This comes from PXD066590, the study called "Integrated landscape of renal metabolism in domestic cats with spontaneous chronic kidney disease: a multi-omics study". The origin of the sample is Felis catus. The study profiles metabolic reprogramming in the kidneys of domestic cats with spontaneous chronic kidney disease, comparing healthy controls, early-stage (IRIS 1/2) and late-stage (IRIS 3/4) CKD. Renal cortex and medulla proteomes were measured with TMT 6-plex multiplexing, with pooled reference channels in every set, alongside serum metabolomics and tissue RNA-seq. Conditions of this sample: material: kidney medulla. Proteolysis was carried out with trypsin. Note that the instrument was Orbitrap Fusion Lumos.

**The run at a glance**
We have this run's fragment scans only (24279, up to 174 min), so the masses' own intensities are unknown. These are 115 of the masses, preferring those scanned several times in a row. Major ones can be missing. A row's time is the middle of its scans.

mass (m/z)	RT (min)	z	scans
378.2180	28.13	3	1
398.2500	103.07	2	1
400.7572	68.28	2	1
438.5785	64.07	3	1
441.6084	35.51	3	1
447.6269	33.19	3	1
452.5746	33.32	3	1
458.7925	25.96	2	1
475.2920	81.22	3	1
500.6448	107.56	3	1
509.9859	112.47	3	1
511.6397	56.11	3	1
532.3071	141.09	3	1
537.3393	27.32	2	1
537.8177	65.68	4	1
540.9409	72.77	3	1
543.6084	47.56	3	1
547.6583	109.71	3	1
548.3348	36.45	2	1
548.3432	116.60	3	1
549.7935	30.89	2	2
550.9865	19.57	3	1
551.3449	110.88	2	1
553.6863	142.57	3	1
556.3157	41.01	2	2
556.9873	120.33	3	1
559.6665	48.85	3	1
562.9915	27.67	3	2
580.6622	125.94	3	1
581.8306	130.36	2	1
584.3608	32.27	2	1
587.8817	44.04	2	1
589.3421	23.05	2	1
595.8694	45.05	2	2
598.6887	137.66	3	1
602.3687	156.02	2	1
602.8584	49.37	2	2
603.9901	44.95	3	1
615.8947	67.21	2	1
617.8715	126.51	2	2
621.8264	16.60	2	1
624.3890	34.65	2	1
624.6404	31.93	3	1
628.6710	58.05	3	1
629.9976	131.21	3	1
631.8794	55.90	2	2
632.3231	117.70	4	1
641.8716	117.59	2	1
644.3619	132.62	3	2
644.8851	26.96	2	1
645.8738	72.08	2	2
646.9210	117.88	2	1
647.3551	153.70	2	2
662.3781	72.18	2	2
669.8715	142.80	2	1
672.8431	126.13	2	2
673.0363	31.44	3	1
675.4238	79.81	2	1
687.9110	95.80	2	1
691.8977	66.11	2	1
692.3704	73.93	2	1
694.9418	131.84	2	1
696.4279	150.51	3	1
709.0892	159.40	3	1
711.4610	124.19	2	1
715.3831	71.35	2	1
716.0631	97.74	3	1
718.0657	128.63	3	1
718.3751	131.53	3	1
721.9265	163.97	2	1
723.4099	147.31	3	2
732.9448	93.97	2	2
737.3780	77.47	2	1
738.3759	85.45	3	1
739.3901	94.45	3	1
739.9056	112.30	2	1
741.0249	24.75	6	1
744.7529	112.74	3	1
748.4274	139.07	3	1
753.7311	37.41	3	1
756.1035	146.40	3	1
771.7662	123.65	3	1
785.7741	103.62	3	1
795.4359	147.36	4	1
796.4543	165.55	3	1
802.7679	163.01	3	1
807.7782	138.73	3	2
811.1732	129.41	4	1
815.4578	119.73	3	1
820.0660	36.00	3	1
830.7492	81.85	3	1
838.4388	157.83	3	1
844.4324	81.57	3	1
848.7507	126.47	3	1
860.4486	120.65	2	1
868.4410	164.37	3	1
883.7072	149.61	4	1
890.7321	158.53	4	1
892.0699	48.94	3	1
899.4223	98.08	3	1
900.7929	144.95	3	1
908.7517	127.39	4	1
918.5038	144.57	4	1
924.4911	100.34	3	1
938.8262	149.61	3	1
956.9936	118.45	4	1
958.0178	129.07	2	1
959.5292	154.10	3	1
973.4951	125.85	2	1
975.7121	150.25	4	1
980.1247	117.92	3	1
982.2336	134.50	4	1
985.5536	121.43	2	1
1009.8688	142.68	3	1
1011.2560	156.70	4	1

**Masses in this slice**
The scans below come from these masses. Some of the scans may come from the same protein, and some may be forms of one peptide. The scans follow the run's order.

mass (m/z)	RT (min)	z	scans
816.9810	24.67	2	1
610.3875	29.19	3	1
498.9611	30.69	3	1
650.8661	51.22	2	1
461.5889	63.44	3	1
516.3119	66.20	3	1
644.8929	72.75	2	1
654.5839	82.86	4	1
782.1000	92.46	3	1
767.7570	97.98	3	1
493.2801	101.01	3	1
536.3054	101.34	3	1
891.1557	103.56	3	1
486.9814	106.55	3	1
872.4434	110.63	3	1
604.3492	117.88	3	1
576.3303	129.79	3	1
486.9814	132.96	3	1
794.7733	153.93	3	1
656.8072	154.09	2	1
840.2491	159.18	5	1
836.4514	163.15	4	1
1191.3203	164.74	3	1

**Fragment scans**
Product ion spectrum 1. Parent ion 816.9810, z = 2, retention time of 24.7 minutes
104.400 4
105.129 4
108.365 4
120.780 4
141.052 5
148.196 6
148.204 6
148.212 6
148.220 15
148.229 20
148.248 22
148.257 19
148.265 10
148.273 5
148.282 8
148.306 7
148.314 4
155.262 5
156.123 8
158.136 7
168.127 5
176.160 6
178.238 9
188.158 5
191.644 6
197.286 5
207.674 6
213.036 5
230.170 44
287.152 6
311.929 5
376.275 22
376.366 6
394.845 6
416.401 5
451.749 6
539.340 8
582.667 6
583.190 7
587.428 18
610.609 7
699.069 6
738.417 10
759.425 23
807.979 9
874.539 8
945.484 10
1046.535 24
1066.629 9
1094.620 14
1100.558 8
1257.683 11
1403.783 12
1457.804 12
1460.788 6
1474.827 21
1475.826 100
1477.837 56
Possible identities: {"(tmt)-K(tmt)TGEGYYK(tmt)": "very strong, 98%"}
From: 3-hydroxyacyl-CoA dehydrogenase (HADH, A0ABI7YC58)
Peak annotations:
104.400 4 = ?
105.129 4 = ?
108.365 4 = ?
120.780 4 = ?
141.052 5 = ?
148.196 6 = ?
148.204 6 = ?
148.212 6 = ?
148.220 15 = ?
148.229 20 = ?
148.248 22 = ?
148.257 19 = ?
148.265 10 = ?
148.273 5 = ?
148.282 8 = ?
148.306 7 = ?
148.314 4 = ?
155.262 5 = ?
156.123 8 = ?
158.136 7 = ?
168.127 5 = ?
176.160 6 = ?
178.238 9 = ?
188.158 5 = ?
191.644 6 = ?
197.286 5 = ?
207.674 6 = ?
213.036 5 = ?
230.170 44 = whole tag
287.152 6 = ?
311.929 5 = ?
376.275 22 = y1
376.366 6 = ?
394.845 6 = ?
416.401 5 = ?
451.749 6 = ?
539.340 8 = y2
582.667 6 = ?
583.190 7 = ?
587.428 18 = b1
610.609 7 = ?
699.069 6 = ?
738.417 10 = ?
759.425 23 = y4
807.979 9 = prec-18^2
874.539 8 = b4
945.484 10 = y6
1046.535 24 = y7
1066.629 9 = a6
1094.620 14 = b6
1100.558 8 = ?
1257.683 11 = b7
1403.783 12 = ?
1457.804 12 = ?
1460.788 6 = ?
1474.827 21 = ?
1475.826 100 = ?
1477.837 56 = ?

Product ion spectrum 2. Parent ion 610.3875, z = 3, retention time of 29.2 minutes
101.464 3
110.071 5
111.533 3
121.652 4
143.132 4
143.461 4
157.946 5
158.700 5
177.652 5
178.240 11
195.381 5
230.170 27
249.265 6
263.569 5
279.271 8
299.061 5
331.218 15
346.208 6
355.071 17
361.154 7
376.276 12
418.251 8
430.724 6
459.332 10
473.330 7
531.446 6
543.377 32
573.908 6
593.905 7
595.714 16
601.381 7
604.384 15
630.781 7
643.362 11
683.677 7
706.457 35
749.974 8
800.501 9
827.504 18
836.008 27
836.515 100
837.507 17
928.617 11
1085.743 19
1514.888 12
Possible identities: {"(tmt)-TSPGATPAAIK(tmt)K(tmt)": "very strong, 99%"}
From: Gelsolin-like domain-containing protein (CAPG, A0ABI7W0S4)
Peak annotations:
101.464 3 = ?
110.071 5 = ?
111.533 3 = ?
121.652 4 = ?
143.132 4 = ?
143.461 4 = ?
157.946 5 = ?
158.700 5 = ?
177.652 5 = ?
178.240 11 = ?
195.381 5 = ?
230.170 27 = whole tag
249.265 6 = ?
263.569 5 = ?
279.271 8 = ?
299.061 5 = ?
331.218 15 = b1
346.208 6 = ?
355.071 17 = ?
361.154 7 = ?
376.276 12 = y1
418.251 8 = b2
430.724 6 = ?
459.332 10 = y4^2
473.330 7 = ?
531.446 6 = ?
543.377 32 = y6^2
573.908 6 = ?
593.905 7 = y7^2
595.714 16 = ?
601.381 7 = ?
604.384 15 = prec-18^3
630.781 7 = ?
643.362 11 = b5
683.677 7 = ?
706.457 35 = y10^2
749.974 8 = y11^2
800.501 9 = ?
827.504 18 = ?
836.008 27 = ?
836.515 100 = ?
837.507 17 = ?
928.617 11 = ?
1085.743 19 = y6
1514.888 12 = ?

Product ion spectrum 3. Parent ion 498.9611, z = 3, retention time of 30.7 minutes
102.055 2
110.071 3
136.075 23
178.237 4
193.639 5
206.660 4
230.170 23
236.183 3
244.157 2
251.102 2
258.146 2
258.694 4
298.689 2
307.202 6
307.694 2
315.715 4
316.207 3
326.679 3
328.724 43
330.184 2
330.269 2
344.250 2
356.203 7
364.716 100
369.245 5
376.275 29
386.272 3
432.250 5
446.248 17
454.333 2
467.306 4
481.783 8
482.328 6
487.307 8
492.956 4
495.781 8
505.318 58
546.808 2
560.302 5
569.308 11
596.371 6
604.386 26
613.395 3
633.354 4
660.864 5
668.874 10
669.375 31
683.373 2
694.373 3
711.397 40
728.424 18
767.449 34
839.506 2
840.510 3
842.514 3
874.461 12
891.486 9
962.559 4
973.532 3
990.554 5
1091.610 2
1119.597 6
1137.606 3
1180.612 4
Possible identities: {"(tmt)-RINDYVEK(tmt)": "very strong, 99%"}
From: Serpin domain-containing protein (SERPINA4, A0ABI7Y024)
Peak annotations:
102.055 2 = Imm-E
110.071 3 = ?
136.075 23 = Imm-Y
178.237 4 = ?
193.639 5 = b1^2
206.660 4 = ?
230.170 23 = whole tag
236.183 3 = ?
244.157 2 = y2-18^2
251.102 2 = ?
258.146 2 = ?
258.694 4 = ?
298.689 2 = b3-17^2
307.202 6 = b3^2
307.694 2 = ?
315.715 4 = ?
316.207 3 = ?
326.679 3 = ?
328.724 43 = ?
330.184 2 = ?
330.269 2 = ?
344.250 2 = ?
356.203 7 = b4-17^2
364.716 100 = b4^2
369.245 5 = ?
376.275 29 = y1
386.272 3 = b1
432.250 5 = ?
446.248 17 = b5^2
454.333 2 = ?
467.306 4 = ?
481.783 8 = ?
482.328 6 = b2-17
487.307 8 = y2-18
492.956 4 = prec-18^3
495.781 8 = b6^2
505.318 58 = y2
546.808 2 = ?
560.302 5 = b7^2
569.308 11 = ?
596.371 6 = b3-17
604.386 26 = y3
613.395 3 = b3
633.354 4 = ?
660.864 5 = ?
668.874 10 = ?
669.375 31 = ?
683.373 2 = ?
694.373 3 = ?
711.397 40 = b4-17
728.424 18 = b4
767.449 34 = y4
839.506 2 = ?
840.510 3 = ?
842.514 3 = ?
874.461 12 = b5-17
891.486 9 = b5
962.559 4 = a6
973.532 3 = b6-17
990.554 5 = b6
1091.610 2 = a7
1119.597 6 = b7
1137.606 3 = ?
1180.612 4 = ?

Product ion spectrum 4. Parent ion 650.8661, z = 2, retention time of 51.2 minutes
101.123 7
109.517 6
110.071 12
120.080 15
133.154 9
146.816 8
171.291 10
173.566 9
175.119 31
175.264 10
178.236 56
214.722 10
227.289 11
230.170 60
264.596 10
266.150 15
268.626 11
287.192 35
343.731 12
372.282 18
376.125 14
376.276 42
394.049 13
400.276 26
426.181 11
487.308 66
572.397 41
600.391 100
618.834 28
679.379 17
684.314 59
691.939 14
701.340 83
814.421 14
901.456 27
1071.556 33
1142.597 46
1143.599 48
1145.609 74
Possible identities: {"(tmt)-GLSLPPAC(cam)TR": "very strong, 99%"}
From: Creatine kinase U-type, mitochondrial (CKMT1B, A0ABI8ACP1)
Peak annotations:
101.123 7 = ?
109.517 6 = ?
110.071 12 = ?
120.080 15 = ?
133.154 9 = ?
146.816 8 = ?
171.291 10 = ?
173.566 9 = ?
175.119 31 = y1
175.264 10 = ?
178.236 56 = ?
214.722 10 = ?
227.289 11 = ?
230.170 60 = whole tag
264.596 10 = ?
266.150 15 = internal-PPA
268.626 11 = ?
287.192 35 = b1
343.731 12 = ?
372.282 18 = a2
376.125 14 = ?
376.276 42 = ?
394.049 13 = ?
400.276 26 = b2
426.181 11 = internal-PPAC(cam)
487.308 66 = b3
572.397 41 = a4
600.391 100 = b4
618.834 28 = ?
679.379 17 = ?
684.314 59 = y6-17
691.939 14 = ?
701.340 83 = y6
814.421 14 = y7
901.456 27 = y8
1071.556 33 = ?
1142.597 46 = ?
1143.599 48 = ?
1145.609 74 = ?

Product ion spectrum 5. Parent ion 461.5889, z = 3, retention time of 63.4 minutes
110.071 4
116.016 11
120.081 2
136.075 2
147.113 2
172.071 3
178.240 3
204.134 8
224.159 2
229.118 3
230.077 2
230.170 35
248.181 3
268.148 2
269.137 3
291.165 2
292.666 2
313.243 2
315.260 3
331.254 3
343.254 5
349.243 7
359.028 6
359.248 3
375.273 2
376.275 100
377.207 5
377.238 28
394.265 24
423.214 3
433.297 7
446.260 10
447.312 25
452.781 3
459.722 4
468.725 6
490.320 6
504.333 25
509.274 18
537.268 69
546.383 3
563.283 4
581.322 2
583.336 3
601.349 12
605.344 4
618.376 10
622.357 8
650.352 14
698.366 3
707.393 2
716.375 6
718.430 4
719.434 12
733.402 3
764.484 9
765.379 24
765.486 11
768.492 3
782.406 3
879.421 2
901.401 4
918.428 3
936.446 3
Possible identities: {"(tmt)-FC(cam)LDNGAK(tmt)": "very strong, 99%"}
From: Phosphoglycerate kinase (PGK1, A0ABI7VS79)
Peak annotations:
110.071 4 = ?
116.016 11 = ?
120.081 2 = Imm-F
136.075 2 = ?
147.113 2 = ?
172.071 3 = internal-NG
178.240 3 = ?
204.134 8 = ?
224.159 2 = y2^2
229.118 3 = internal-LD
230.077 2 = internal-DN
230.170 35 = whole tag
248.181 3 = ?
268.148 2 = ?
269.137 3 = ?
291.165 2 = ?
292.666 2 = ?
313.243 2 = ?
315.260 3 = ?
331.254 3 = ?
343.254 5 = ?
349.243 7 = a1
359.028 6 = ?
359.248 3 = y1-17
375.273 2 = ?
376.275 100 = y1
377.207 5 = ?
377.238 28 = b1
394.265 24 = ?
423.214 3 = ?
433.297 7 = ?
446.260 10 = ?
447.312 25 = y2
452.781 3 = ?
459.722 4 = ?
468.725 6 = ?
490.320 6 = ?
504.333 25 = y3
509.274 18 = a2
537.268 69 = b2
546.383 3 = ?
563.283 4 = ?
581.322 2 = ?
583.336 3 = ?
601.349 12 = y4-17
605.344 4 = ?
618.376 10 = y4
622.357 8 = a3
650.352 14 = b3
698.366 3 = ?
707.393 2 = ?
716.375 6 = y5-17
718.430 4 = ?
719.434 12 = ?
733.402 3 = y5
764.484 9 = ?
765.379 24 = b4
765.486 11 = ?
768.492 3 = ?
782.406 3 = ?
879.421 2 = b5
901.401 4 = ?
918.428 3 = b6-18
936.446 3 = b6

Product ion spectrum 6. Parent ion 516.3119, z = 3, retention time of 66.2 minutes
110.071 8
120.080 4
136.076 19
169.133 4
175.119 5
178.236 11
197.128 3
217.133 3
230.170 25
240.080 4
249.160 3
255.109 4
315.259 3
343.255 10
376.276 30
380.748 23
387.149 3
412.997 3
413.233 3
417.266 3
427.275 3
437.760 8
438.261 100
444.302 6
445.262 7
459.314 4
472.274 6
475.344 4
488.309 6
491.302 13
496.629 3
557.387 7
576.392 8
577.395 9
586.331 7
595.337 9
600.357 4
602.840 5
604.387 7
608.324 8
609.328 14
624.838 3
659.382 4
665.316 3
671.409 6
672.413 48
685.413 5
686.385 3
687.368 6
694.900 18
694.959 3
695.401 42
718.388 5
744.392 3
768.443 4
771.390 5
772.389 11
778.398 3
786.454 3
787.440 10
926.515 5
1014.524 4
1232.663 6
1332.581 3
Possible identities: {"(tmt)-ITLDDRLDK(tmt)": "very strong, 99%"}
From: Complement C3 (C3, A0ABI8ASK7)
Peak annotations:
110.071 8 = ?
120.080 4 = ?
136.076 19 = ?
169.133 4 = ?
175.119 5 = ?
178.236 11 = ?
197.128 3 = ?
217.133 3 = ?
230.170 25 = whole tag
240.080 4 = ?
249.160 3 = ?
255.109 4 = ?
315.259 3 = a1
343.255 10 = b1
376.276 30 = y1
380.748 23 = y4^2
387.149 3 = ?
412.997 3 = ?
413.233 3 = ?
417.266 3 = ?
427.275 3 = ?
437.760 8 = ?
438.261 100 = y5^2
444.302 6 = b2
445.262 7 = ?
459.314 4 = ?
472.274 6 = b6^2
475.344 4 = ?
488.309 6 = ?
491.302 13 = y2
496.629 3 = ?
557.387 7 = b3
576.392 8 = ?
577.395 9 = ?
586.331 7 = b8^2
595.337 9 = ?
600.357 4 = ?
602.840 5 = y8^2
604.387 7 = y3
608.324 8 = ?
609.328 14 = ?
624.838 3 = ?
659.382 4 = ?
665.316 3 = ?
671.409 6 = ?
672.413 48 = b4
685.413 5 = ?
686.385 3 = ?
687.368 6 = ?
694.900 18 = ?
694.959 3 = ?
695.401 42 = ?
718.388 5 = ?
744.392 3 = ?
768.443 4 = ?
771.390 5 = ?
772.389 11 = ?
778.398 3 = ?
786.454 3 = ?
787.440 10 = b5
926.515 5 = b6-17
1014.524 4 = ?
1232.663 6 = ?
1332.581 3 = ?

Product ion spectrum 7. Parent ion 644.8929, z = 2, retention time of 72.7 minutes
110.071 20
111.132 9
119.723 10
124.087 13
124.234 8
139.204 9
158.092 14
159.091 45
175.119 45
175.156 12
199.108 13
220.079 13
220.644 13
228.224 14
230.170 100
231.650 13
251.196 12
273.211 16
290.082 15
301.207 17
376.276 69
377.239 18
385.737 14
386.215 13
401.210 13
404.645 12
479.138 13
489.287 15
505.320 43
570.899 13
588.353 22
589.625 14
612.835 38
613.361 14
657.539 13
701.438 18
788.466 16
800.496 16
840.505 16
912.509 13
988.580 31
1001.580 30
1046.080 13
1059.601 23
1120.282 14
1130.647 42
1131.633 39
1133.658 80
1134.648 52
Possible identities: {"(tmt)-ASTVLSVGGIR": "very strong, 99%"}
From: FAD-dependent oxidoreductase domain-containing protein 1 (FOXRED1, A0ABI7YWZ9)
Peak annotations:
110.071 20 = ?
111.132 9 = ?
119.723 10 = ?
124.087 13 = ?
124.234 8 = ?
139.204 9 = ?
158.092 14 = y1-17
159.091 45 = ?
175.119 45 = y1
175.156 12 = ?
199.108 13 = ?
220.079 13 = ?
220.644 13 = ?
228.224 14 = ?
230.170 100 = whole tag
231.650 13 = ?
251.196 12 = ?
273.211 16 = a1
290.082 15 = ?
301.207 17 = b1
376.276 69 = ?
377.239 18 = ?
385.737 14 = ?
386.215 13 = ?
401.210 13 = ?
404.645 12 = ?
479.138 13 = ?
489.287 15 = b3
505.320 43 = ?
570.899 13 = ?
588.353 22 = b4
589.625 14 = ?
612.835 38 = ?
613.361 14 = ?
657.539 13 = ?
701.438 18 = b5
788.466 16 = b6
800.496 16 = y8
840.505 16 = ?
912.509 13 = ?
988.580 31 = y10
1001.580 30 = b9
1046.080 13 = ?
1059.601 23 = ?
1120.282 14 = ?
1130.647 42 = ?
1131.633 39 = ?
1133.658 80 = ?
1134.648 52 = ?

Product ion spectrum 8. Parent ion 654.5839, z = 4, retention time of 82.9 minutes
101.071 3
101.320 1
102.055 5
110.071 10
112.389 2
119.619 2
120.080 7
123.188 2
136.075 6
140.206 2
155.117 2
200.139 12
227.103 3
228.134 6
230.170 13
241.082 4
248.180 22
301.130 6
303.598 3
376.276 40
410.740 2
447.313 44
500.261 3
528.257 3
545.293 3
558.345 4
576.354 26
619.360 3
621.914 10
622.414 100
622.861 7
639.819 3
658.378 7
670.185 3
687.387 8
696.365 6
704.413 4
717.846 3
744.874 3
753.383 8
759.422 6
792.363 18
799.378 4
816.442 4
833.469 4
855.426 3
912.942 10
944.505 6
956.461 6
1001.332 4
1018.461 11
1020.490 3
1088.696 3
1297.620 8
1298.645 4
Possible identities: {"(tmt)-NLYHSEAFSINFGDSQEAK(tmt)": "very strong, 99%"}
From: Serpin domain-containing protein (SERPINA4, A0ABI7Y024)
Peak annotations:
101.071 3 = Imm-Q
101.320 1 = ?
102.055 5 = Imm-E
110.071 10 = Imm-H
112.389 2 = ?
119.619 2 = ?
120.080 7 = Imm-F
123.188 2 = ?
136.075 6 = Imm-Y
140.206 2 = ?
155.117 2 = ?
200.139 12 = ?
227.103 3 = ?
228.134 6 = ?
230.170 13 = whole tag
241.082 4 = ?
248.180 22 = ?
301.130 6 = ?
303.598 3 = ?
376.276 40 = y1
410.740 2 = ?
447.313 44 = y2
500.261 3 = ?
528.257 3 = ?
545.293 3 = ?
558.345 4 = y3-18
576.354 26 = y3
619.360 3 = ?
621.914 10 = ?
622.414 100 = ?
622.861 7 = ?
639.819 3 = b9^2
658.378 7 = ?
670.185 3 = ?
687.387 8 = y4-17
696.365 6 = b10^2
704.413 4 = y4
717.846 3 = ?
744.874 3 = b11-17^2
753.383 8 = b11^2
759.422 6 = ?
792.363 18 = ?
799.378 4 = ?
816.442 4 = ?
833.469 4 = ?
855.426 3 = b13^2
912.942 10 = b14^2
944.505 6 = ?
956.461 6 = b15^2
1001.332 4 = ?
1018.461 11 = ?
1020.490 3 = b16^2
1088.696 3 = ?
1297.620 8 = ?
1298.645 4 = ?

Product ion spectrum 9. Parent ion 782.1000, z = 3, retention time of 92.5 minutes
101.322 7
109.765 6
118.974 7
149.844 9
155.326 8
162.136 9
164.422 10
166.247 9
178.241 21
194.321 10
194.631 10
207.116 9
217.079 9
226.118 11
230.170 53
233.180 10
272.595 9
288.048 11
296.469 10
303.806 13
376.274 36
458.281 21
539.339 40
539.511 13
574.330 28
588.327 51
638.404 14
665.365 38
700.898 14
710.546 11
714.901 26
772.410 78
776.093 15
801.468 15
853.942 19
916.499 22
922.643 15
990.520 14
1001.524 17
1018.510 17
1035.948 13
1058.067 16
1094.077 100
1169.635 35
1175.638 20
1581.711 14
Possible identities: {"(tmt)-LDK(tmt)AC(cam)EPGVDYVYK(tmt)": "very strong, 99%"}
From: Complement C3 (C3, A0ABI8ASK7)
Peak annotations:
101.322 7 = ?
109.765 6 = ?
118.974 7 = ?
149.844 9 = ?
155.326 8 = ?
162.136 9 = ?
164.422 10 = ?
166.247 9 = ?
178.241 21 = ?
194.321 10 = ?
194.631 10 = ?
207.116 9 = ?
217.079 9 = ?
226.118 11 = ?
230.170 53 = whole tag
233.180 10 = ?
272.595 9 = ?
288.048 11 = ?
296.469 10 = ?
303.806 13 = ?
376.274 36 = y1
458.281 21 = b2
539.339 40 = y2
539.511 13 = ?
574.330 28 = ?
588.327 51 = b6^2
638.404 14 = y3
665.365 38 = b8^2
700.898 14 = ?
710.546 11 = ?
714.901 26 = b9^2
772.410 78 = b10^2
776.093 15 = prec-18^3
801.468 15 = y4
853.942 19 = b11^2
916.499 22 = y5
922.643 15 = ?
990.520 14 = ?
1001.524 17 = y13^2
1018.510 17 = ?
1035.948 13 = ?
1058.067 16 = ?
1094.077 100 = ?
1169.635 35 = y8
1175.638 20 = b6
1581.711 14 = ?

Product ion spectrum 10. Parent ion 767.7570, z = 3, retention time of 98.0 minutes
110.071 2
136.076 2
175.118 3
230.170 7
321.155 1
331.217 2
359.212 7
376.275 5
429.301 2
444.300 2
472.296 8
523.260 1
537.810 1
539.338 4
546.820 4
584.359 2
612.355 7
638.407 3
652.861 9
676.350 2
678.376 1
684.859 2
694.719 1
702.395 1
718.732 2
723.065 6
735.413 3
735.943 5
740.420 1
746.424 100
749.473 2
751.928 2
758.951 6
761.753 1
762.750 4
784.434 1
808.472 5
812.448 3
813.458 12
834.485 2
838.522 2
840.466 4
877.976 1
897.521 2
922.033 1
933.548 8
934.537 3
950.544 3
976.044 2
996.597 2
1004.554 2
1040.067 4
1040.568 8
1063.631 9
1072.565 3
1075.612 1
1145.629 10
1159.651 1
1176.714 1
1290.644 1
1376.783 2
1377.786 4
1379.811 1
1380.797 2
Possible identities: {"(tmt)-GM(ox)LEPVQRPDVVLVGAGYR": "very strong, 99%"}
From: Heparan sulfate proteoglycan 2 (HSPG2, A0ABI8AJ26)
Peak annotations:
110.071 2 = ?
136.076 2 = Imm-Y
175.118 3 = y1
230.170 7 = whole tag
321.155 1 = y2-17
331.217 2 = ?
359.212 7 = ?
376.275 5 = ?
429.301 2 = ?
444.300 2 = ?
472.296 8 = ?
523.260 1 = y5
537.810 1 = ?
539.338 4 = ?
546.820 4 = ?
584.359 2 = ?
612.355 7 = b4-64
638.407 3 = ?
652.861 9 = ?
676.350 2 = b4
678.376 1 = ?
684.859 2 = b10^2
694.719 1 = ?
702.395 1 = ?
718.732 2 = ?
723.065 6 = ?
735.413 3 = y7
735.943 5 = ?
740.420 1 = ?
746.424 100 = prec-64^3
749.473 2 = ?
751.928 2 = ?
758.951 6 = ?
761.753 1 = prec-18^3
762.750 4 = ?
784.434 1 = ?
808.472 5 = b6-64
812.448 3 = ?
813.458 12 = y15^2
834.485 2 = y8
838.522 2 = ?
840.466 4 = b13^2
877.976 1 = y16^2
897.521 2 = ?
922.033 1 = ?
933.548 8 = y9
934.537 3 = ?
950.544 3 = ?
976.044 2 = ?
996.597 2 = ?
1004.554 2 = ?
1040.067 4 = ?
1040.568 8 = ?
1063.631 9 = ?
1072.565 3 = ?
1075.612 1 = ?
1145.629 10 = y11
1159.651 1 = ?
1176.714 1 = ?
1290.644 1 = ?
1376.783 2 = ?
1377.786 4 = ?
1379.811 1 = ?
1380.797 2 = ?
Likely co-fragmented peptide: (tmt)-ELPQSIVYK(tmt) (2+), giving y1 376.275 | b2 472.296 | y2 539.338 | y3 638.407 | b5 784.434 | y5 838.522 | b6 897.521 | y7 1063.631 | b8 1159.651 | y8 1176.714

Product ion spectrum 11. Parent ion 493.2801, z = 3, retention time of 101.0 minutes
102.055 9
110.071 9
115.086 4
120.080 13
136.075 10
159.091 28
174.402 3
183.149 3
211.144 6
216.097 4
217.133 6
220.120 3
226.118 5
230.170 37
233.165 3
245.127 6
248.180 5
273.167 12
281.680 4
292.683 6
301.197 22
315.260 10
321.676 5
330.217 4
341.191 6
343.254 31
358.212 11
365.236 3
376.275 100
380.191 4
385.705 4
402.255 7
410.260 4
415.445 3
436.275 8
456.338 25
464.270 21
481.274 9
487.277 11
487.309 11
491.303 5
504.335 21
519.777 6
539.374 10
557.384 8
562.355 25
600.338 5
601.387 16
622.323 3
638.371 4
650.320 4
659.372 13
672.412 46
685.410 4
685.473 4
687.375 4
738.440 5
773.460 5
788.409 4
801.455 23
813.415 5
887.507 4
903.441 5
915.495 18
Possible identities: {"IPFIEYNPQK(tmt)": "very strong, 99%"}
From: Sulfotransferase (LOC101091113, A0ABI7XJ22)
Peak annotations:
102.055 9 = Imm-E
110.071 9 = ?
115.086 4 = ?
120.080 13 = Imm-F
136.075 10 = Imm-Y
159.091 28 = ?
174.402 3 = ?
183.149 3 = a2
211.144 6 = b2
216.097 4 = ?
217.133 6 = ?
220.120 3 = ?
226.118 5 = ?
230.170 37 = whole tag
233.165 3 = ?
245.127 6 = ?
248.180 5 = ?
273.167 12 = ?
281.680 4 = ?
292.683 6 = y3-17^2
301.197 22 = y3^2
315.260 10 = ?
321.676 5 = ?
330.217 4 = a3
341.191 6 = ?
343.254 31 = ?
358.212 11 = b3
365.236 3 = ?
376.275 100 = y1
380.191 4 = ?
385.705 4 = ?
402.255 7 = ?
410.260 4 = ?
415.445 3 = ?
436.275 8 = ?
456.338 25 = ?
464.270 21 = ?
481.274 9 = ?
487.277 11 = prec-18^3
487.309 11 = y2-17
491.303 5 = ?
504.335 21 = y2
519.777 6 = ?
539.374 10 = ?
557.384 8 = ?
562.355 25 = ?
600.338 5 = b5
601.387 16 = y3
622.323 3 = ?
638.371 4 = ?
650.320 4 = internal-PFIEY
659.372 13 = ?
672.412 46 = ?
685.410 4 = ?
685.473 4 = ?
687.375 4 = ?
738.440 5 = ?
773.460 5 = ?
788.409 4 = ?
801.455 23 = ?
813.415 5 = ?
887.507 4 = ?
903.441 5 = ?
915.495 18 = ?

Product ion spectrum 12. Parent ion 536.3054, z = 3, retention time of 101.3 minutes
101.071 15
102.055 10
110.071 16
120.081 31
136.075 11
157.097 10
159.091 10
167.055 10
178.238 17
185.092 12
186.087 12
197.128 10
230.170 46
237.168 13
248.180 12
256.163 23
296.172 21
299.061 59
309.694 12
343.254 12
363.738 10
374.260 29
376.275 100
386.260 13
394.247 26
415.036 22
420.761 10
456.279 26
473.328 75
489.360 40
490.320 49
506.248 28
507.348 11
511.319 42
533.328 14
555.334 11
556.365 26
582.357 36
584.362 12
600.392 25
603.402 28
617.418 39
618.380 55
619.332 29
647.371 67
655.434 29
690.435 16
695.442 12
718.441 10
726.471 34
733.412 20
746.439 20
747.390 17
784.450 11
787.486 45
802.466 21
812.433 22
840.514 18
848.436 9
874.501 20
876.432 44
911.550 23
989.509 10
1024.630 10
Possible identities: {"(tmt)-GVFNVQMEPK(tmt)": "very strong, 99%"}
From: Eukaryotic translation initiation factor 2 subunit 1 (EIF2S1, A0ABI8AB23)
Peak annotations:
101.071 15 = Imm-Q
102.055 10 = Imm-E
110.071 16 = ?
120.081 31 = Imm-F
136.075 11 = ?
157.097 10 = ?
159.091 10 = ?
167.055 10 = ?
178.238 17 = ?
185.092 12 = ?
186.087 12 = ?
197.128 10 = ?
230.170 46 = whole tag
237.168 13 = y2^2
248.180 12 = ?
256.163 23 = ?
296.172 21 = ?
299.061 59 = ?
309.694 12 = ?
343.254 12 = ?
363.738 10 = ?
374.260 29 = ?
376.275 100 = y1
386.260 13 = b2
394.247 26 = ?
415.036 22 = ?
420.761 10 = ?
456.279 26 = ?
473.328 75 = y2
489.360 40 = ?
490.320 49 = ?
506.248 28 = ?
507.348 11 = ?
511.319 42 = ?
533.328 14 = b3
555.334 11 = ?
556.365 26 = ?
582.357 36 = ?
584.362 12 = y3-18
600.392 25 = ?
603.402 28 = ?
617.418 39 = ?
618.380 55 = ?
619.332 29 = ?
647.371 67 = b4
655.434 29 = ?
690.435 16 = ?
695.442 12 = ?
718.441 10 = a5
726.471 34 = ?
733.412 20 = y4
746.439 20 = b5
747.390 17 = ?
784.450 11 = ?
787.486 45 = ?
802.466 21 = ?
812.433 22 = ?
840.514 18 = ?
848.436 9 = ?
874.501 20 = b6
876.432 44 = ?
911.550 23 = ?
989.509 10 = ?
1024.630 10 = ?

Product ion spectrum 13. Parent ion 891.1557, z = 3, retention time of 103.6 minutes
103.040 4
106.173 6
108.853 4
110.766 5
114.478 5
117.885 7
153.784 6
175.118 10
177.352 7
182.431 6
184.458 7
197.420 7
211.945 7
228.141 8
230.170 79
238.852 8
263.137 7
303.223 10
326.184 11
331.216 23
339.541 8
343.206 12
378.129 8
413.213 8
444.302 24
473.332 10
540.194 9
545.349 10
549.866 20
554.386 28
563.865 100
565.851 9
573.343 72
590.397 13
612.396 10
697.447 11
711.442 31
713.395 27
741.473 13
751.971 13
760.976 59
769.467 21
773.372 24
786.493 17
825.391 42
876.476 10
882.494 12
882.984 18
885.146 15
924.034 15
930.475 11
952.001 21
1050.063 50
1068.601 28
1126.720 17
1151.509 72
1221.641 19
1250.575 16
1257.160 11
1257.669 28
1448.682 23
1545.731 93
Possible identities: {"(tmt)-TLEPVK(tmt)PPTVPNDYMTSPAR": "very strong, 99%"}
From: Abl interactor 1 (ABI1, A0ABI7YS12)
Peak annotations:
103.040 4 = ?
106.173 6 = ?
108.853 4 = ?
110.766 5 = ?
114.478 5 = ?
117.885 7 = ?
153.784 6 = ?
175.118 10 = y1
177.352 7 = ?
182.431 6 = ?
184.458 7 = ?
197.420 7 = ?
211.945 7 = ?
228.141 8 = ?
230.170 79 = whole tag
238.852 8 = ?
263.137 7 = ?
303.223 10 = a1
326.184 11 = y3-17
331.216 23 = b1
339.541 8 = ?
343.206 12 = y3
378.129 8 = ?
413.213 8 = y4-17
444.302 24 = b2
473.332 10 = ?
540.194 9 = ?
545.349 10 = a3
549.866 20 = ?
554.386 28 = internal-PVK(tmt)
563.865 100 = b6^2
565.851 9 = ?
573.343 72 = b3
590.397 13 = ?
612.396 10 = b7^2
697.447 11 = ?
711.442 31 = b9^2
713.395 27 = ?
741.473 13 = a5
751.971 13 = b10-18^2
760.976 59 = b10^2
769.467 21 = b5
773.372 24 = y14^2
786.493 17 = ?
825.391 42 = y7
876.476 10 = ?
882.494 12 = ?
882.984 18 = ?
885.146 15 = prec-18^3
924.034 15 = b13^2
930.475 11 = ?
952.001 21 = y15^2
1050.063 50 = y17^2
1068.601 28 = ?
1126.720 17 = b6
1151.509 72 = y10
1221.641 19 = ?
1250.575 16 = y11
1257.160 11 = ?
1257.669 28 = ?
1448.682 23 = y13
1545.731 93 = y14

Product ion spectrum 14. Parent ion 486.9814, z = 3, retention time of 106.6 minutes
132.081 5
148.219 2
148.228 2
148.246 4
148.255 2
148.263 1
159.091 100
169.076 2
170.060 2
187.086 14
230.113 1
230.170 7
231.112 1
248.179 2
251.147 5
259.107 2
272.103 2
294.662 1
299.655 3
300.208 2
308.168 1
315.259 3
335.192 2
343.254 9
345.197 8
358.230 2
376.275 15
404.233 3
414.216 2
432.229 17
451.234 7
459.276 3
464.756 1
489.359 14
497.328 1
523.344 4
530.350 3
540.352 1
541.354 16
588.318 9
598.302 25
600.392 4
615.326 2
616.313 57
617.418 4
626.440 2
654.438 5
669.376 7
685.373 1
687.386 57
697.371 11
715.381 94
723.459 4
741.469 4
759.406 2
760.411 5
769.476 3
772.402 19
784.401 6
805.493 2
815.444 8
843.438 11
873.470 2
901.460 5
Possible identities: none found

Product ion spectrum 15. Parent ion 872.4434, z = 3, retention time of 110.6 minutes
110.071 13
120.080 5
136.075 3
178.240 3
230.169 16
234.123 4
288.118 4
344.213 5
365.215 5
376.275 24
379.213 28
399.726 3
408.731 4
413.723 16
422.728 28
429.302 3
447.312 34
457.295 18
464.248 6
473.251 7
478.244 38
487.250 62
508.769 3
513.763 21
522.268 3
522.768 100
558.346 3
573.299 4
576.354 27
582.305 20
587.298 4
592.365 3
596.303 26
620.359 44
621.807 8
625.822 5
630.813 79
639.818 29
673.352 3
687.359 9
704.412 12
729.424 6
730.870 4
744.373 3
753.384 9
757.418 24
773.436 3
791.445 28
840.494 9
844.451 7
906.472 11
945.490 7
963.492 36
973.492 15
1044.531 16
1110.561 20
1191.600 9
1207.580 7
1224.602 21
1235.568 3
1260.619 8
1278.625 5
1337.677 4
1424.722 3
Same neutral mass as scan 8, at another charge, but 28 min later. Recurring here: that scan's b9^2, b11^2, y1, y2, y3 and y4.
Possible identities: {"(tmt)-NLYHSEAFSINFGDSQEAK(tmt)": "very strong, 99%"}
From: Serpin domain-containing protein (SERPINA4, A0ABI7Y024)
Peak annotations:
110.071 13 = Imm-H
120.080 5 = Imm-F
136.075 3 = Imm-Y
178.240 3 = ?
230.169 16 = whole tag
234.123 4 = ?
288.118 4 = internal-SEA
344.213 5 = b1
365.215 5 = ?
376.275 24 = y1
379.213 28 = b4^2
399.726 3 = ?
408.731 4 = ?
413.723 16 = b5-18^2
422.728 28 = b5^2
429.302 3 = a2
447.312 34 = y2
457.295 18 = b2
464.248 6 = ?
473.251 7 = ?
478.244 38 = b6-18^2
487.250 62 = b6^2
508.769 3 = ?
513.763 21 = b7-18^2
522.268 3 = ?
522.768 100 = b7^2
558.346 3 = y3-18
573.299 4 = ?
576.354 27 = y3
582.305 20 = ?
587.298 4 = b8-18^2
592.365 3 = a3
596.303 26 = b8^2
620.359 44 = b3
621.807 8 = ?
625.822 5 = ?
630.813 79 = b9-18^2
639.818 29 = b9^2
673.352 3 = ?
687.359 9 = b10-18^2
704.412 12 = y4
729.424 6 = a4
730.870 4 = ?
744.373 3 = b11-18^2
753.384 9 = b11^2
757.418 24 = b4
773.436 3 = y5-18
791.445 28 = y5
840.494 9 = ?
844.451 7 = b5
906.472 11 = y6
945.490 7 = y7-18
963.492 36 = y7
973.492 15 = b6
1044.531 16 = b7
1110.561 20 = y8
1191.600 9 = b8
1207.580 7 = y9-17
1224.602 21 = y9
1235.568 3 = ?
1260.619 8 = b9-18
1278.625 5 = b9
1337.677 4 = y10
1424.722 3 = y11

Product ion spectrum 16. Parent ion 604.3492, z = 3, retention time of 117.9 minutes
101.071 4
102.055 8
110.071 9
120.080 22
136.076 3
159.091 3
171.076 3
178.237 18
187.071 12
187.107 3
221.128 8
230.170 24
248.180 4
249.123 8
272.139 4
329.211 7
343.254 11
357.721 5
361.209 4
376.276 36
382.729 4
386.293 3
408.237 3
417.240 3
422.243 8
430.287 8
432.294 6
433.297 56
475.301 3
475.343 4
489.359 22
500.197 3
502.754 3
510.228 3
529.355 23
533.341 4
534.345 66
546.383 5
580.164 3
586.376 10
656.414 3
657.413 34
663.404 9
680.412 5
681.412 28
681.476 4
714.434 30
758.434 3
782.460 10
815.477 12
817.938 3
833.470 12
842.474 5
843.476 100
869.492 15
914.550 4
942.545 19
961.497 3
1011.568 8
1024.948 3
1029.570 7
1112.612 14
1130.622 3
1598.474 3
Possible identities: {"(tmt)-LSVQGEVSTFTGK(tmt)": "very strong, 99%"}
From: Malectin domain-containing protein (MLEC, A0ABI7YKU8)
Peak annotations:
101.071 4 = Imm-Q
102.055 8 = Imm-E
110.071 9 = ?
120.080 22 = Imm-F
136.076 3 = ?
159.091 3 = ?
171.076 3 = ?
178.237 18 = ?
187.071 12 = internal-GE
187.107 3 = internal-SV
221.128 8 = internal-TF-28
230.170 24 = whole tag
248.180 4 = ?
249.123 8 = internal-TF
272.139 4 = ?
329.211 7 = ?
343.254 11 = b1
357.721 5 = ?
361.209 4 = ?
376.276 36 = y1
382.729 4 = y5-18^2
386.293 3 = ?
408.237 3 = ?
417.240 3 = ?
422.243 8 = ?
430.287 8 = b2
432.294 6 = ?
433.297 56 = y2
475.301 3 = ?
475.343 4 = ?
489.359 22 = ?
500.197 3 = ?
502.754 3 = ?
510.228 3 = ?
529.355 23 = b3
533.341 4 = ?
534.345 66 = y3
546.383 5 = ?
580.164 3 = ?
586.376 10 = ?
656.414 3 = ?
657.413 34 = b4
663.404 9 = y4-18
680.412 5 = ?
681.412 28 = y4
681.476 4 = ?
714.434 30 = b5
758.434 3 = ?
782.460 10 = y5
815.477 12 = a6
817.938 3 = ?
833.470 12 = ?
842.474 5 = ?
843.476 100 = b6
869.492 15 = y6
914.550 4 = a7
942.545 19 = b7
961.497 3 = ?
1011.568 8 = b8-18
1024.948 3 = ?
1029.570 7 = b8
1112.612 14 = b9-18
1130.622 3 = b9
1598.474 3 = ?

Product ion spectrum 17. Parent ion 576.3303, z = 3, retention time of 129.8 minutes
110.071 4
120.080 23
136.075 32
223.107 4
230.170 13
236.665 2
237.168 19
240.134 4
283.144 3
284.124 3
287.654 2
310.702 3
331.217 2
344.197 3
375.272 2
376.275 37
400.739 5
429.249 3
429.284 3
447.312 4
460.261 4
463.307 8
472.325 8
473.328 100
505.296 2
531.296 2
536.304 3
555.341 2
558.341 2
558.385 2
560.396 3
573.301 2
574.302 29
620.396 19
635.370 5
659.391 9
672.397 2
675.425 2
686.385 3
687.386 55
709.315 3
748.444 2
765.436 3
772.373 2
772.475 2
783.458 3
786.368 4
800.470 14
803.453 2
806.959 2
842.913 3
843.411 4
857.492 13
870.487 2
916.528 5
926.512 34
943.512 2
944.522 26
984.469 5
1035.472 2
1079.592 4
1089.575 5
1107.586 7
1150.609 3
Possible identities: {"(tmt)-TENLLGSYFPK(tmt)": "very strong, 99%"}
From: Proteasome activator complex subunit 1 (PSME1, A0ABI7ZZE2)
Peak annotations:
110.071 4 = ?
120.080 23 = Imm-F
136.075 32 = Imm-Y
223.107 4 = ?
230.170 13 = whole tag
236.665 2 = ?
237.168 19 = y2^2
240.134 4 = ?
283.144 3 = ?
284.124 3 = ?
287.654 2 = ?
310.702 3 = y3^2
331.217 2 = b1
344.197 3 = ?
375.272 2 = ?
376.275 37 = y1
400.739 5 = ?
429.249 3 = ?
429.284 3 = ?
447.312 4 = ?
460.261 4 = b2
463.307 8 = ?
472.325 8 = ?
473.328 100 = y2
505.296 2 = ?
531.296 2 = ?
536.304 3 = ?
555.341 2 = ?
558.341 2 = ?
558.385 2 = ?
560.396 3 = ?
573.301 2 = ?
574.302 29 = b3
620.396 19 = y3
635.370 5 = ?
659.391 9 = a4
672.397 2 = ?
675.425 2 = ?
686.385 3 = ?
687.386 55 = b4
709.315 3 = ?
748.444 2 = ?
765.436 3 = ?
772.373 2 = ?
772.475 2 = a5
783.458 3 = y4
786.368 4 = ?
800.470 14 = b5
803.453 2 = ?
806.959 2 = ?
842.913 3 = ?
843.411 4 = ?
857.492 13 = b6
870.487 2 = y5
916.528 5 = a7
926.512 34 = b7-18
943.512 2 = ?
944.522 26 = b7
984.469 5 = ?
1035.472 2 = ?
1079.592 4 = a8
1089.575 5 = b8-18
1107.586 7 = b8
1150.609 3 = ?

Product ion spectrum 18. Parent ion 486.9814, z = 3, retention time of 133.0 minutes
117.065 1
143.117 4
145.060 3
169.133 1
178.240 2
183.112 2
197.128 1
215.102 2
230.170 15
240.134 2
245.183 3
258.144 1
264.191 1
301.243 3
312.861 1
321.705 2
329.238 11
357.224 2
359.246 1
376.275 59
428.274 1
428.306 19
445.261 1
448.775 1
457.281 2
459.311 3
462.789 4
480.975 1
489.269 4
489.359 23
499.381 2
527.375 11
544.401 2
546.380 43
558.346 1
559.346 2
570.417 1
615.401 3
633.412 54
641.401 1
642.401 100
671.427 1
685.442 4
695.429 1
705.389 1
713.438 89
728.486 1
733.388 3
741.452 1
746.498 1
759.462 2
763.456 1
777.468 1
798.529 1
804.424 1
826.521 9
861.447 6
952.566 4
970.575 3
Possible identities: {"(tmt)-VVVDALSGLK(tmt)": "very strong, 99%"}
From: Creatine kinase U-type, mitochondrial (CKMT1B, A0ABI8ACP1)
Peak annotations:
117.065 1 = internal-SG-28
143.117 4 = ?
145.060 3 = internal-SG
169.133 1 = ?
178.240 2 = ?
183.112 2 = ?
197.128 1 = ?
215.102 2 = internal-VD
230.170 15 = whole tag
240.134 2 = internal-LSG-18
245.183 3 = y2^2
258.144 1 = internal-LSG
264.191 1 = ?
301.243 3 = a1
312.861 1 = ?
321.705 2 = ?
329.238 11 = b1
357.224 2 = ?
359.246 1 = y1-17
376.275 59 = y1
428.274 1 = ?
428.306 19 = b2
445.261 1 = ?
448.775 1 = ?
457.281 2 = ?
459.311 3 = ?
462.789 4 = ?
480.975 1 = prec-18^3
489.269 4 = ?
489.359 23 = y2
499.381 2 = a3
527.375 11 = b3
544.401 2 = ?
546.380 43 = y3
558.346 1 = ?
559.346 2 = ?
570.417 1 = ?
615.401 3 = y4-18
633.412 54 = y4
641.401 1 = ?
642.401 100 = b4
671.427 1 = ?
685.442 4 = a5
695.429 1 = b5-18
705.389 1 = ?
713.438 89 = b5
728.486 1 = y5-18
733.388 3 = ?
741.452 1 = ?
746.498 1 = y5
759.462 2 = ?
763.456 1 = ?
777.468 1 = ?
798.529 1 = a6
804.424 1 = ?
826.521 9 = b6
861.447 6 = ?
952.566 4 = b8-18
970.575 3 = b8

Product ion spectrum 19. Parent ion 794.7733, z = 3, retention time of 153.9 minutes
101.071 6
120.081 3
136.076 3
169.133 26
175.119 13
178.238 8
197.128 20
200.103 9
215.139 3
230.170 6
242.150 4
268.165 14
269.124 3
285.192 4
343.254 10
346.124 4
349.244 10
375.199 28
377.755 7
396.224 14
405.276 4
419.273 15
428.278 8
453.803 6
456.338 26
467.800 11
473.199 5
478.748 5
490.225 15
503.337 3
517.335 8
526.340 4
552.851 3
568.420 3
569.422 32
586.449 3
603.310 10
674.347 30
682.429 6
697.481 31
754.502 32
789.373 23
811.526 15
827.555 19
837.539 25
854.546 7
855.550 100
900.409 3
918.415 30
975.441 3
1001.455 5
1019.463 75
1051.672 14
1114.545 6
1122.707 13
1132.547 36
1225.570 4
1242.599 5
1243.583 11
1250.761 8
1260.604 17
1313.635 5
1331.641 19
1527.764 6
Possible identities: {"(tmt)-ILLQGTPVAQLTEDAIDAER": "very strong, 99%"}
From: Complement C3 (C3, A0ABI8ASK7)
Peak annotations:
101.071 6 = Imm-Q
120.081 3 = ?
136.076 3 = ?
169.133 26 = internal-PV-28
175.119 13 = y1
178.238 8 = ?
197.128 20 = internal-PV
200.103 9 = internal-AQ
215.139 3 = internal-LT
230.170 6 = whole tag
242.150 4 = internal-LQ
268.165 14 = internal-PVA
269.124 3 = ?
285.192 4 = ?
343.254 10 = b1
346.124 4 = internal-TED
349.244 10 = ?
375.199 28 = y3
377.755 7 = ?
396.224 14 = internal-PVAQ
405.276 4 = ?
419.273 15 = ?
428.278 8 = ?
453.803 6 = ?
456.338 26 = b2
467.800 11 = ?
473.199 5 = y4-17
478.748 5 = ?
490.225 15 = y4
503.337 3 = ?
517.335 8 = ?
526.340 4 = ?
552.851 3 = ?
568.420 3 = ?
569.422 32 = b3
586.449 3 = ?
603.310 10 = y5
674.347 30 = y6
682.429 6 = ?
697.481 31 = b4
754.502 32 = b5
789.373 23 = y7
811.526 15 = ?
827.555 19 = a6
837.539 25 = b6-18
854.546 7 = ?
855.550 100 = b6
900.409 3 = y8-18
918.415 30 = y8
975.441 3 = ?
1001.455 5 = y9-18
1019.463 75 = y9
1051.672 14 = b8
1114.545 6 = y10-18
1122.707 13 = b9
1132.547 36 = y10
1225.570 4 = ?
1242.599 5 = y11-18
1243.583 11 = y11-17
1250.761 8 = b10
1260.604 17 = y11
1313.635 5 = y12-18
1331.641 19 = y12
1527.764 6 = y14

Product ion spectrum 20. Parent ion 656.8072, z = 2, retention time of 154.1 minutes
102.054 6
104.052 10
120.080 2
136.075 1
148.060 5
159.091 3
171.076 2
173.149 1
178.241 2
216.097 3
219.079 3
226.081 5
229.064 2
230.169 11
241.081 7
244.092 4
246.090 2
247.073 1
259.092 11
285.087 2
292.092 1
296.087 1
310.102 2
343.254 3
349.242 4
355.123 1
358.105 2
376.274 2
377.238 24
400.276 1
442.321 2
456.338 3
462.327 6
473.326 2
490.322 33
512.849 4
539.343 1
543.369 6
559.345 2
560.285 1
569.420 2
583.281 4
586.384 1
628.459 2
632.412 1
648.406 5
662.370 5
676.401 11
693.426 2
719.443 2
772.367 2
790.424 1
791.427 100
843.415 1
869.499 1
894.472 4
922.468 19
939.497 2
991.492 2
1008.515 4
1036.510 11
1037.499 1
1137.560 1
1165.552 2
Possible identities: {"(tmt)-FIWDMNEE": "very strong, 99%"}
From: Sulfotransferase (LOC101091113, A0ABI7XJ22)
Peak annotations:
102.054 6 = Imm-E
104.052 10 = Imm-M
120.080 2 = Imm-F
136.075 1 = ?
148.060 5 = y1
159.091 3 = Imm-W
171.076 2 = ?
173.149 1 = ?
178.241 2 = ?
216.097 3 = internal-NE-28
219.079 3 = internal-DM-28
226.081 5 = internal-NE-18
229.064 2 = ?
230.169 11 = whole tag
241.081 7 = ?
244.092 4 = internal-NE
246.090 2 = internal-MN
247.073 1 = internal-DM
259.092 11 = y2-18
285.087 2 = ?
292.092 1 = ?
296.087 1 = ?
310.102 2 = ?
343.254 3 = ?
349.242 4 = a1
355.123 1 = ?
358.105 2 = ?
376.274 2 = ?
377.238 24 = b1
400.276 1 = ?
442.321 2 = ?
456.338 3 = ?
462.327 6 = a2
473.326 2 = ?
490.322 33 = b2
512.849 4 = ?
539.343 1 = ?
543.369 6 = ?
559.345 2 = ?
560.285 1 = ?
569.420 2 = ?
583.281 4 = ?
586.384 1 = ?
628.459 2 = ?
632.412 1 = ?
648.406 5 = a3
662.370 5 = ?
676.401 11 = b3
693.426 2 = ?
719.443 2 = ?
772.367 2 = ?
790.424 1 = ?
791.427 100 = b4
843.415 1 = ?
869.499 1 = ?
894.472 4 = a5
922.468 19 = b5
939.497 2 = ?
991.492 2 = ?
1008.515 4 = a6
1036.510 11 = b6
1037.499 1 = ?
1137.560 1 = a7
1165.552 2 = b7

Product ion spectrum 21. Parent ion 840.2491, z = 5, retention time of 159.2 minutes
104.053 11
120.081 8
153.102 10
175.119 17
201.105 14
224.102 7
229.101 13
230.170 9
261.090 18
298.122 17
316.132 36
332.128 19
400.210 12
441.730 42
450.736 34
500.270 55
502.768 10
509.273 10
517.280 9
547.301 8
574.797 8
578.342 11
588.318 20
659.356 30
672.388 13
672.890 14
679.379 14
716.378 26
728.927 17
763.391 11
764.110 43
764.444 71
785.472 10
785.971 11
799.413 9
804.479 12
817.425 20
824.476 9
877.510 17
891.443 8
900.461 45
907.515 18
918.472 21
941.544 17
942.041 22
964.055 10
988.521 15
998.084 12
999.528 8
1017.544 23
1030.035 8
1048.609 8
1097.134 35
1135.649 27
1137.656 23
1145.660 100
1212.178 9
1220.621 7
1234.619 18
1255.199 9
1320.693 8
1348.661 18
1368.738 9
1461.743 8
Possible identities: {"(tmt)-GTEAAGTTVMEAIPMSMPPTIQFNK(tmt)PFVIILYDR": "very strong, 99%"}
From: Serpin domain-containing protein (SERPINA4, A0ABI7Y024)
Peak annotations:
104.053 11 = Imm-M
120.081 8 = Imm-F
153.102 10 = ?
175.119 17 = y1
201.105 14 = internal-PM-28
224.102 7 = ?
229.101 13 = internal-PM
230.170 9 = whole tag
261.090 18 = internal-ME
298.122 17 = internal-PMS-18
316.132 36 = internal-PMS
332.128 19 = internal-MEA
400.210 12 = ?
441.730 42 = ?
450.736 34 = ?
500.270 55 = ?
502.768 10 = ?
509.273 10 = ?
517.280 9 = b3
547.301 8 = ?
574.797 8 = ?
578.342 11 = ?
588.318 20 = b4
659.356 30 = b5
672.388 13 = ?
672.890 14 = ?
679.379 14 = y5
716.378 26 = b6
728.927 17 = ?
763.391 11 = ?
764.110 43 = y17^3
764.444 71 = y17^3 M+1
785.472 10 = ?
785.971 11 = ?
799.413 9 = b7-18
804.479 12 = ?
817.425 20 = b7
824.476 9 = ?
877.510 17 = y12^2
891.443 8 = ?
900.461 45 = b8-18
907.515 18 = ?
918.472 21 = b8
941.544 17 = y13^2
942.041 22 = y13^2 M+1
964.055 10 = ?
988.521 15 = ?
998.084 12 = y14^2
999.528 8 = b9-18
1017.544 23 = b9
1030.035 8 = ?
1048.609 8 = y15^2
1097.134 35 = y16^2
1135.649 27 = y9
1137.656 23 = ?
1145.660 100 = y17^2
1212.178 9 = ?
1220.621 7 = ?
1234.619 18 = ?
1255.199 9 = ?
1320.693 8 = ?
1348.661 18 = b12
1368.738 9 = y21^2
1461.743 8 = b13

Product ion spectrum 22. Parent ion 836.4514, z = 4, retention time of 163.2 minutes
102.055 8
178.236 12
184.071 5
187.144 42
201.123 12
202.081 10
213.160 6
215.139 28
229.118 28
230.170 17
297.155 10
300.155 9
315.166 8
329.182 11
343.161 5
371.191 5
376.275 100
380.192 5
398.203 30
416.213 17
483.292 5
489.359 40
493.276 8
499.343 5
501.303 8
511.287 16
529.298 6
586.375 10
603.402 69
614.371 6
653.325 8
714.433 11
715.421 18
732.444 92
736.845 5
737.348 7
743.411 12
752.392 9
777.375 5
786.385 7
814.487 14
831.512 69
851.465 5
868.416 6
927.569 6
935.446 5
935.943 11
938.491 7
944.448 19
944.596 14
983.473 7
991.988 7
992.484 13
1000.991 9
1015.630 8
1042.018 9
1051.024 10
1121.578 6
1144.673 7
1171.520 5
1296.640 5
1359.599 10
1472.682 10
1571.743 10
Possible identities: {"TLNSISTSTDAASVVHSTDLVVEAIVENLK(tmt)": "strong, 90%"}
From: 3-hydroxyacyl-CoA dehydrogenase (HADH, A0ABI7YC58)
Peak annotations:
102.055 8 = Imm-E
178.236 12 = ?
184.071 5 = internal-NS-18
187.144 42 = a2
201.123 12 = internal-SI
202.081 10 = internal-NS
213.160 6 = internal-LV
215.139 28 = b2
229.118 28 = internal-DL
230.170 17 = whole tag
297.155 10 = internal-LNS-18
300.155 9 = internal-VEA
315.166 8 = internal-LNS
329.182 11 = b3
343.161 5 = internal-VEN
371.191 5 = ?
376.275 100 = y1
380.192 5 = ?
398.203 30 = b4-18
416.213 17 = b4
483.292 5 = ?
489.359 40 = y2
493.276 8 = ?
499.343 5 = ?
501.303 8 = a5
511.287 16 = b5-18
529.298 6 = b5
586.375 10 = y3-17
603.402 69 = y3
614.371 6 = ?
653.325 8 = ?
714.433 11 = y4-18
715.421 18 = y4-17
732.444 92 = y4
736.845 5 = ?
737.348 7 = ?
743.411 12 = ?
752.392 9 = ?
777.375 5 = ?
786.385 7 = ?
814.487 14 = y5-17
831.512 69 = y5
851.465 5 = ?
868.416 6 = ?
927.569 6 = y6-17
935.446 5 = b19-18^2
935.943 11 = b19-17^2
938.491 7 = ?
944.448 19 = b19^2
944.596 14 = y6
983.473 7 = ?
991.988 7 = b20-18^2
992.484 13 = b20-17^2
1000.991 9 = b20^2
1015.630 8 = y7
1042.018 9 = b21-17^2
1051.024 10 = ?
1121.578 6 = ?
1144.673 7 = y8
1171.520 5 = ?
1296.640 5 = ?
1359.599 10 = ?
1472.682 10 = ?
1571.743 10 = ?

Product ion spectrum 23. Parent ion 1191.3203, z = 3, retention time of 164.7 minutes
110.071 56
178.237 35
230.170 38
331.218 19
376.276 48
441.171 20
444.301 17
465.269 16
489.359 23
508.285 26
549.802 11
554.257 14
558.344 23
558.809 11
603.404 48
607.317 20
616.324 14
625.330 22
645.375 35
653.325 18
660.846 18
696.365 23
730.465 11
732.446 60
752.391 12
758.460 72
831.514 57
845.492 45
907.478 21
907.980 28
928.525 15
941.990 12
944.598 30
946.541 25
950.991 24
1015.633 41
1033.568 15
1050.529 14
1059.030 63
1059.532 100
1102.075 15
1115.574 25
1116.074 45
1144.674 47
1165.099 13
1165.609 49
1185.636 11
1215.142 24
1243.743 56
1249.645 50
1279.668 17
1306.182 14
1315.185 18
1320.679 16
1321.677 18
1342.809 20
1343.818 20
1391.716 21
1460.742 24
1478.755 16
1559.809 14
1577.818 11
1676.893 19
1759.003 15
Relative to scan 22, this peptide measures about 229.16 Da heavier. The peaks in common include that scan's y1, y2, y3, y4, y5, y6, y7 and y8. Shifted by that mass, divided by the ion's charge: scan 22's b2 to 444.301, b3 to 558.344, b4 to 645.375, b5 to 758.460, b19^2 to 1059.030.
Possible identities: {"(tmt)-TLNSISTSTDAASVVHSTDLVVEAIVENLK(tmt)": "very strong, 99%"}
From: 3-hydroxyacyl-CoA dehydrogenase (HADH, A0ABI7YC58)
Peak annotations:
110.071 56 = Imm-H
178.237 35 = ?
230.170 38 = whole tag
331.218 19 = b1
376.276 48 = y1
441.171 20 = internal-HSTD
444.301 17 = b2
465.269 16 = ?
489.359 23 = y2
508.285 26 = ?
549.802 11 = ?
554.257 14 = ?
558.344 23 = b3
558.809 11 = ?
603.404 48 = y3
607.317 20 = ?
616.324 14 = ?
625.330 22 = ?
645.375 35 = b4
653.325 18 = ?
660.846 18 = ?
696.365 23 = ?
730.465 11 = a5
732.446 60 = y4
752.391 12 = ?
758.460 72 = b5
831.514 57 = y5
845.492 45 = b6
907.478 21 = b16^2
907.980 28 = b16^2 M+1
928.525 15 = b7-18
941.990 12 = b17-18^2
944.598 30 = y6
946.541 25 = b7
950.991 24 = b17^2
1015.633 41 = y7
1033.568 15 = b8
1050.529 14 = ?
1059.030 63 = b19^2
1059.532 100 = b19^2 M+1
1102.075 15 = ?
1115.574 25 = b20^2
1116.074 45 = b20^2 M+1
1144.674 47 = y8
1165.099 13 = b21^2
1165.609 49 = ?
1185.636 11 = prec-17^3
1215.142 24 = ?
1243.743 56 = y9
1249.645 50 = b10
1279.668 17 = ?
1306.182 14 = ?
1315.185 18 = ?
1320.679 16 = b11
1321.677 18 = b11 M+1
1342.809 20 = y10
1343.818 20 = y10 M+1
1391.716 21 = b12
1460.742 24 = b13-18
1478.755 16 = b13
1559.809 14 = b14-18
1577.818 11 = b14
1676.893 19 = b15
1759.003 15 = y14

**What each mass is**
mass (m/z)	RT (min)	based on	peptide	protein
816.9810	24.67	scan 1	(tmt)-K(tmt)TGEGYYK(tmt)	HADH
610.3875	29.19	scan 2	(tmt)-TSPGATPAAIK(tmt)K(tmt)	CAPG
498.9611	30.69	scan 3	(tmt)-RINDYVEK(tmt)	SERPINA4
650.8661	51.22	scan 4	(tmt)-GLSLPPAC(cam)TR	CKMT1B
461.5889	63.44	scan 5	(tmt)-FC(cam)LDNGAK(tmt)	PGK1
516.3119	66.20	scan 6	(tmt)-ITLDDRLDK(tmt)	Complement C3 (A0ABI8ASK7)
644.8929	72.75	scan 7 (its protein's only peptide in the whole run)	(tmt)-ASTVLSVGGIR	FOXRED1 (rests on one peptide)
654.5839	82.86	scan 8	(tmt)-NLYHSEAFSINFGDSQEAK(tmt)	SERPINA4
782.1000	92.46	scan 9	(tmt)-LDK(tmt)AC(cam)EPGVDYVYK(tmt)	Complement C3 (A0ABI8ASK7)
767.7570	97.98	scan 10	(tmt)-GM(ox)LEPVQRPDVVLVGAGYR	HSPG2
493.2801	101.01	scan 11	IPFIEYNPQK(tmt)	Sulfotransferase (A0ABI7XJ22)
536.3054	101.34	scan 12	(tmt)-GVFNVQMEPK(tmt)	EIF2S1
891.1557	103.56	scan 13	(tmt)-TLEPVK(tmt)PPTVPNDYMTSPAR	ABI1
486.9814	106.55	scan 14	unknown	-
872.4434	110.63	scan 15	(tmt)-NLYHSEAFSINFGDSQEAK(tmt)	SERPINA4
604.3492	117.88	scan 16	(tmt)-LSVQGEVSTFTGK(tmt)	MLEC
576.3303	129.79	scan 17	(tmt)-TENLLGSYFPK(tmt)	PSME1
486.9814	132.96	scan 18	(tmt)-VVVDALSGLK(tmt)	CKMT1B
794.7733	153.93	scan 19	(tmt)-ILLQGTPVAQLTEDAIDAER	Complement C3 (A0ABI8ASK7)
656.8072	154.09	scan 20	(tmt)-FIWDMNEE	Sulfotransferase (A0ABI7XJ22)
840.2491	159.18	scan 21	(tmt)-GTEAAGTTVMEAIPMSMPPTIQFNK(tmt)PFVIILYDR	SERPINA4
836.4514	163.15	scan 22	TLNSISTSTDAASVVHSTDLVVEAIVENLK(tmt)	HADH
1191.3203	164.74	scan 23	(tmt)-TLNSISTSTDAASVVHSTDLVVEAIVENLK(tmt)	HADH

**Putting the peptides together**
- Scans 1, 22 and 23: 2 peptides of 3-hydroxyacyl-CoA dehydrogenase (HADH, A0ABI7YC58). These scans cover residues 96-125 and 305-312 of its 314 residues.
- Scans 3, 8, 15 and 21: 3 peptides of Serpin domain-containing protein (SERPINA4, A0ABI7Y024). These scans cover residues 227-245, 247-254 and 435-468 of its 500 residues.
- Scans 4 and 18: 2 peptides of Creatine kinase U-type, mitochondrial (CKMT1B, A0ABI8ACP1). These scans cover residues 294-303 and 312-321 of its 510 residues.
- Scans 6, 9 and 19: 3 peptides of Complement C3 (C3, A0ABI8ASK7). These scans cover residues 981-1000 and 1605-1624 of its 1741 residues.
- Scans 11 and 20: 2 peptides of Sulfotransferase (LOC101091113, A0ABI7XJ22). These scans cover residues 94-103 and 301-308 of its 308 residues.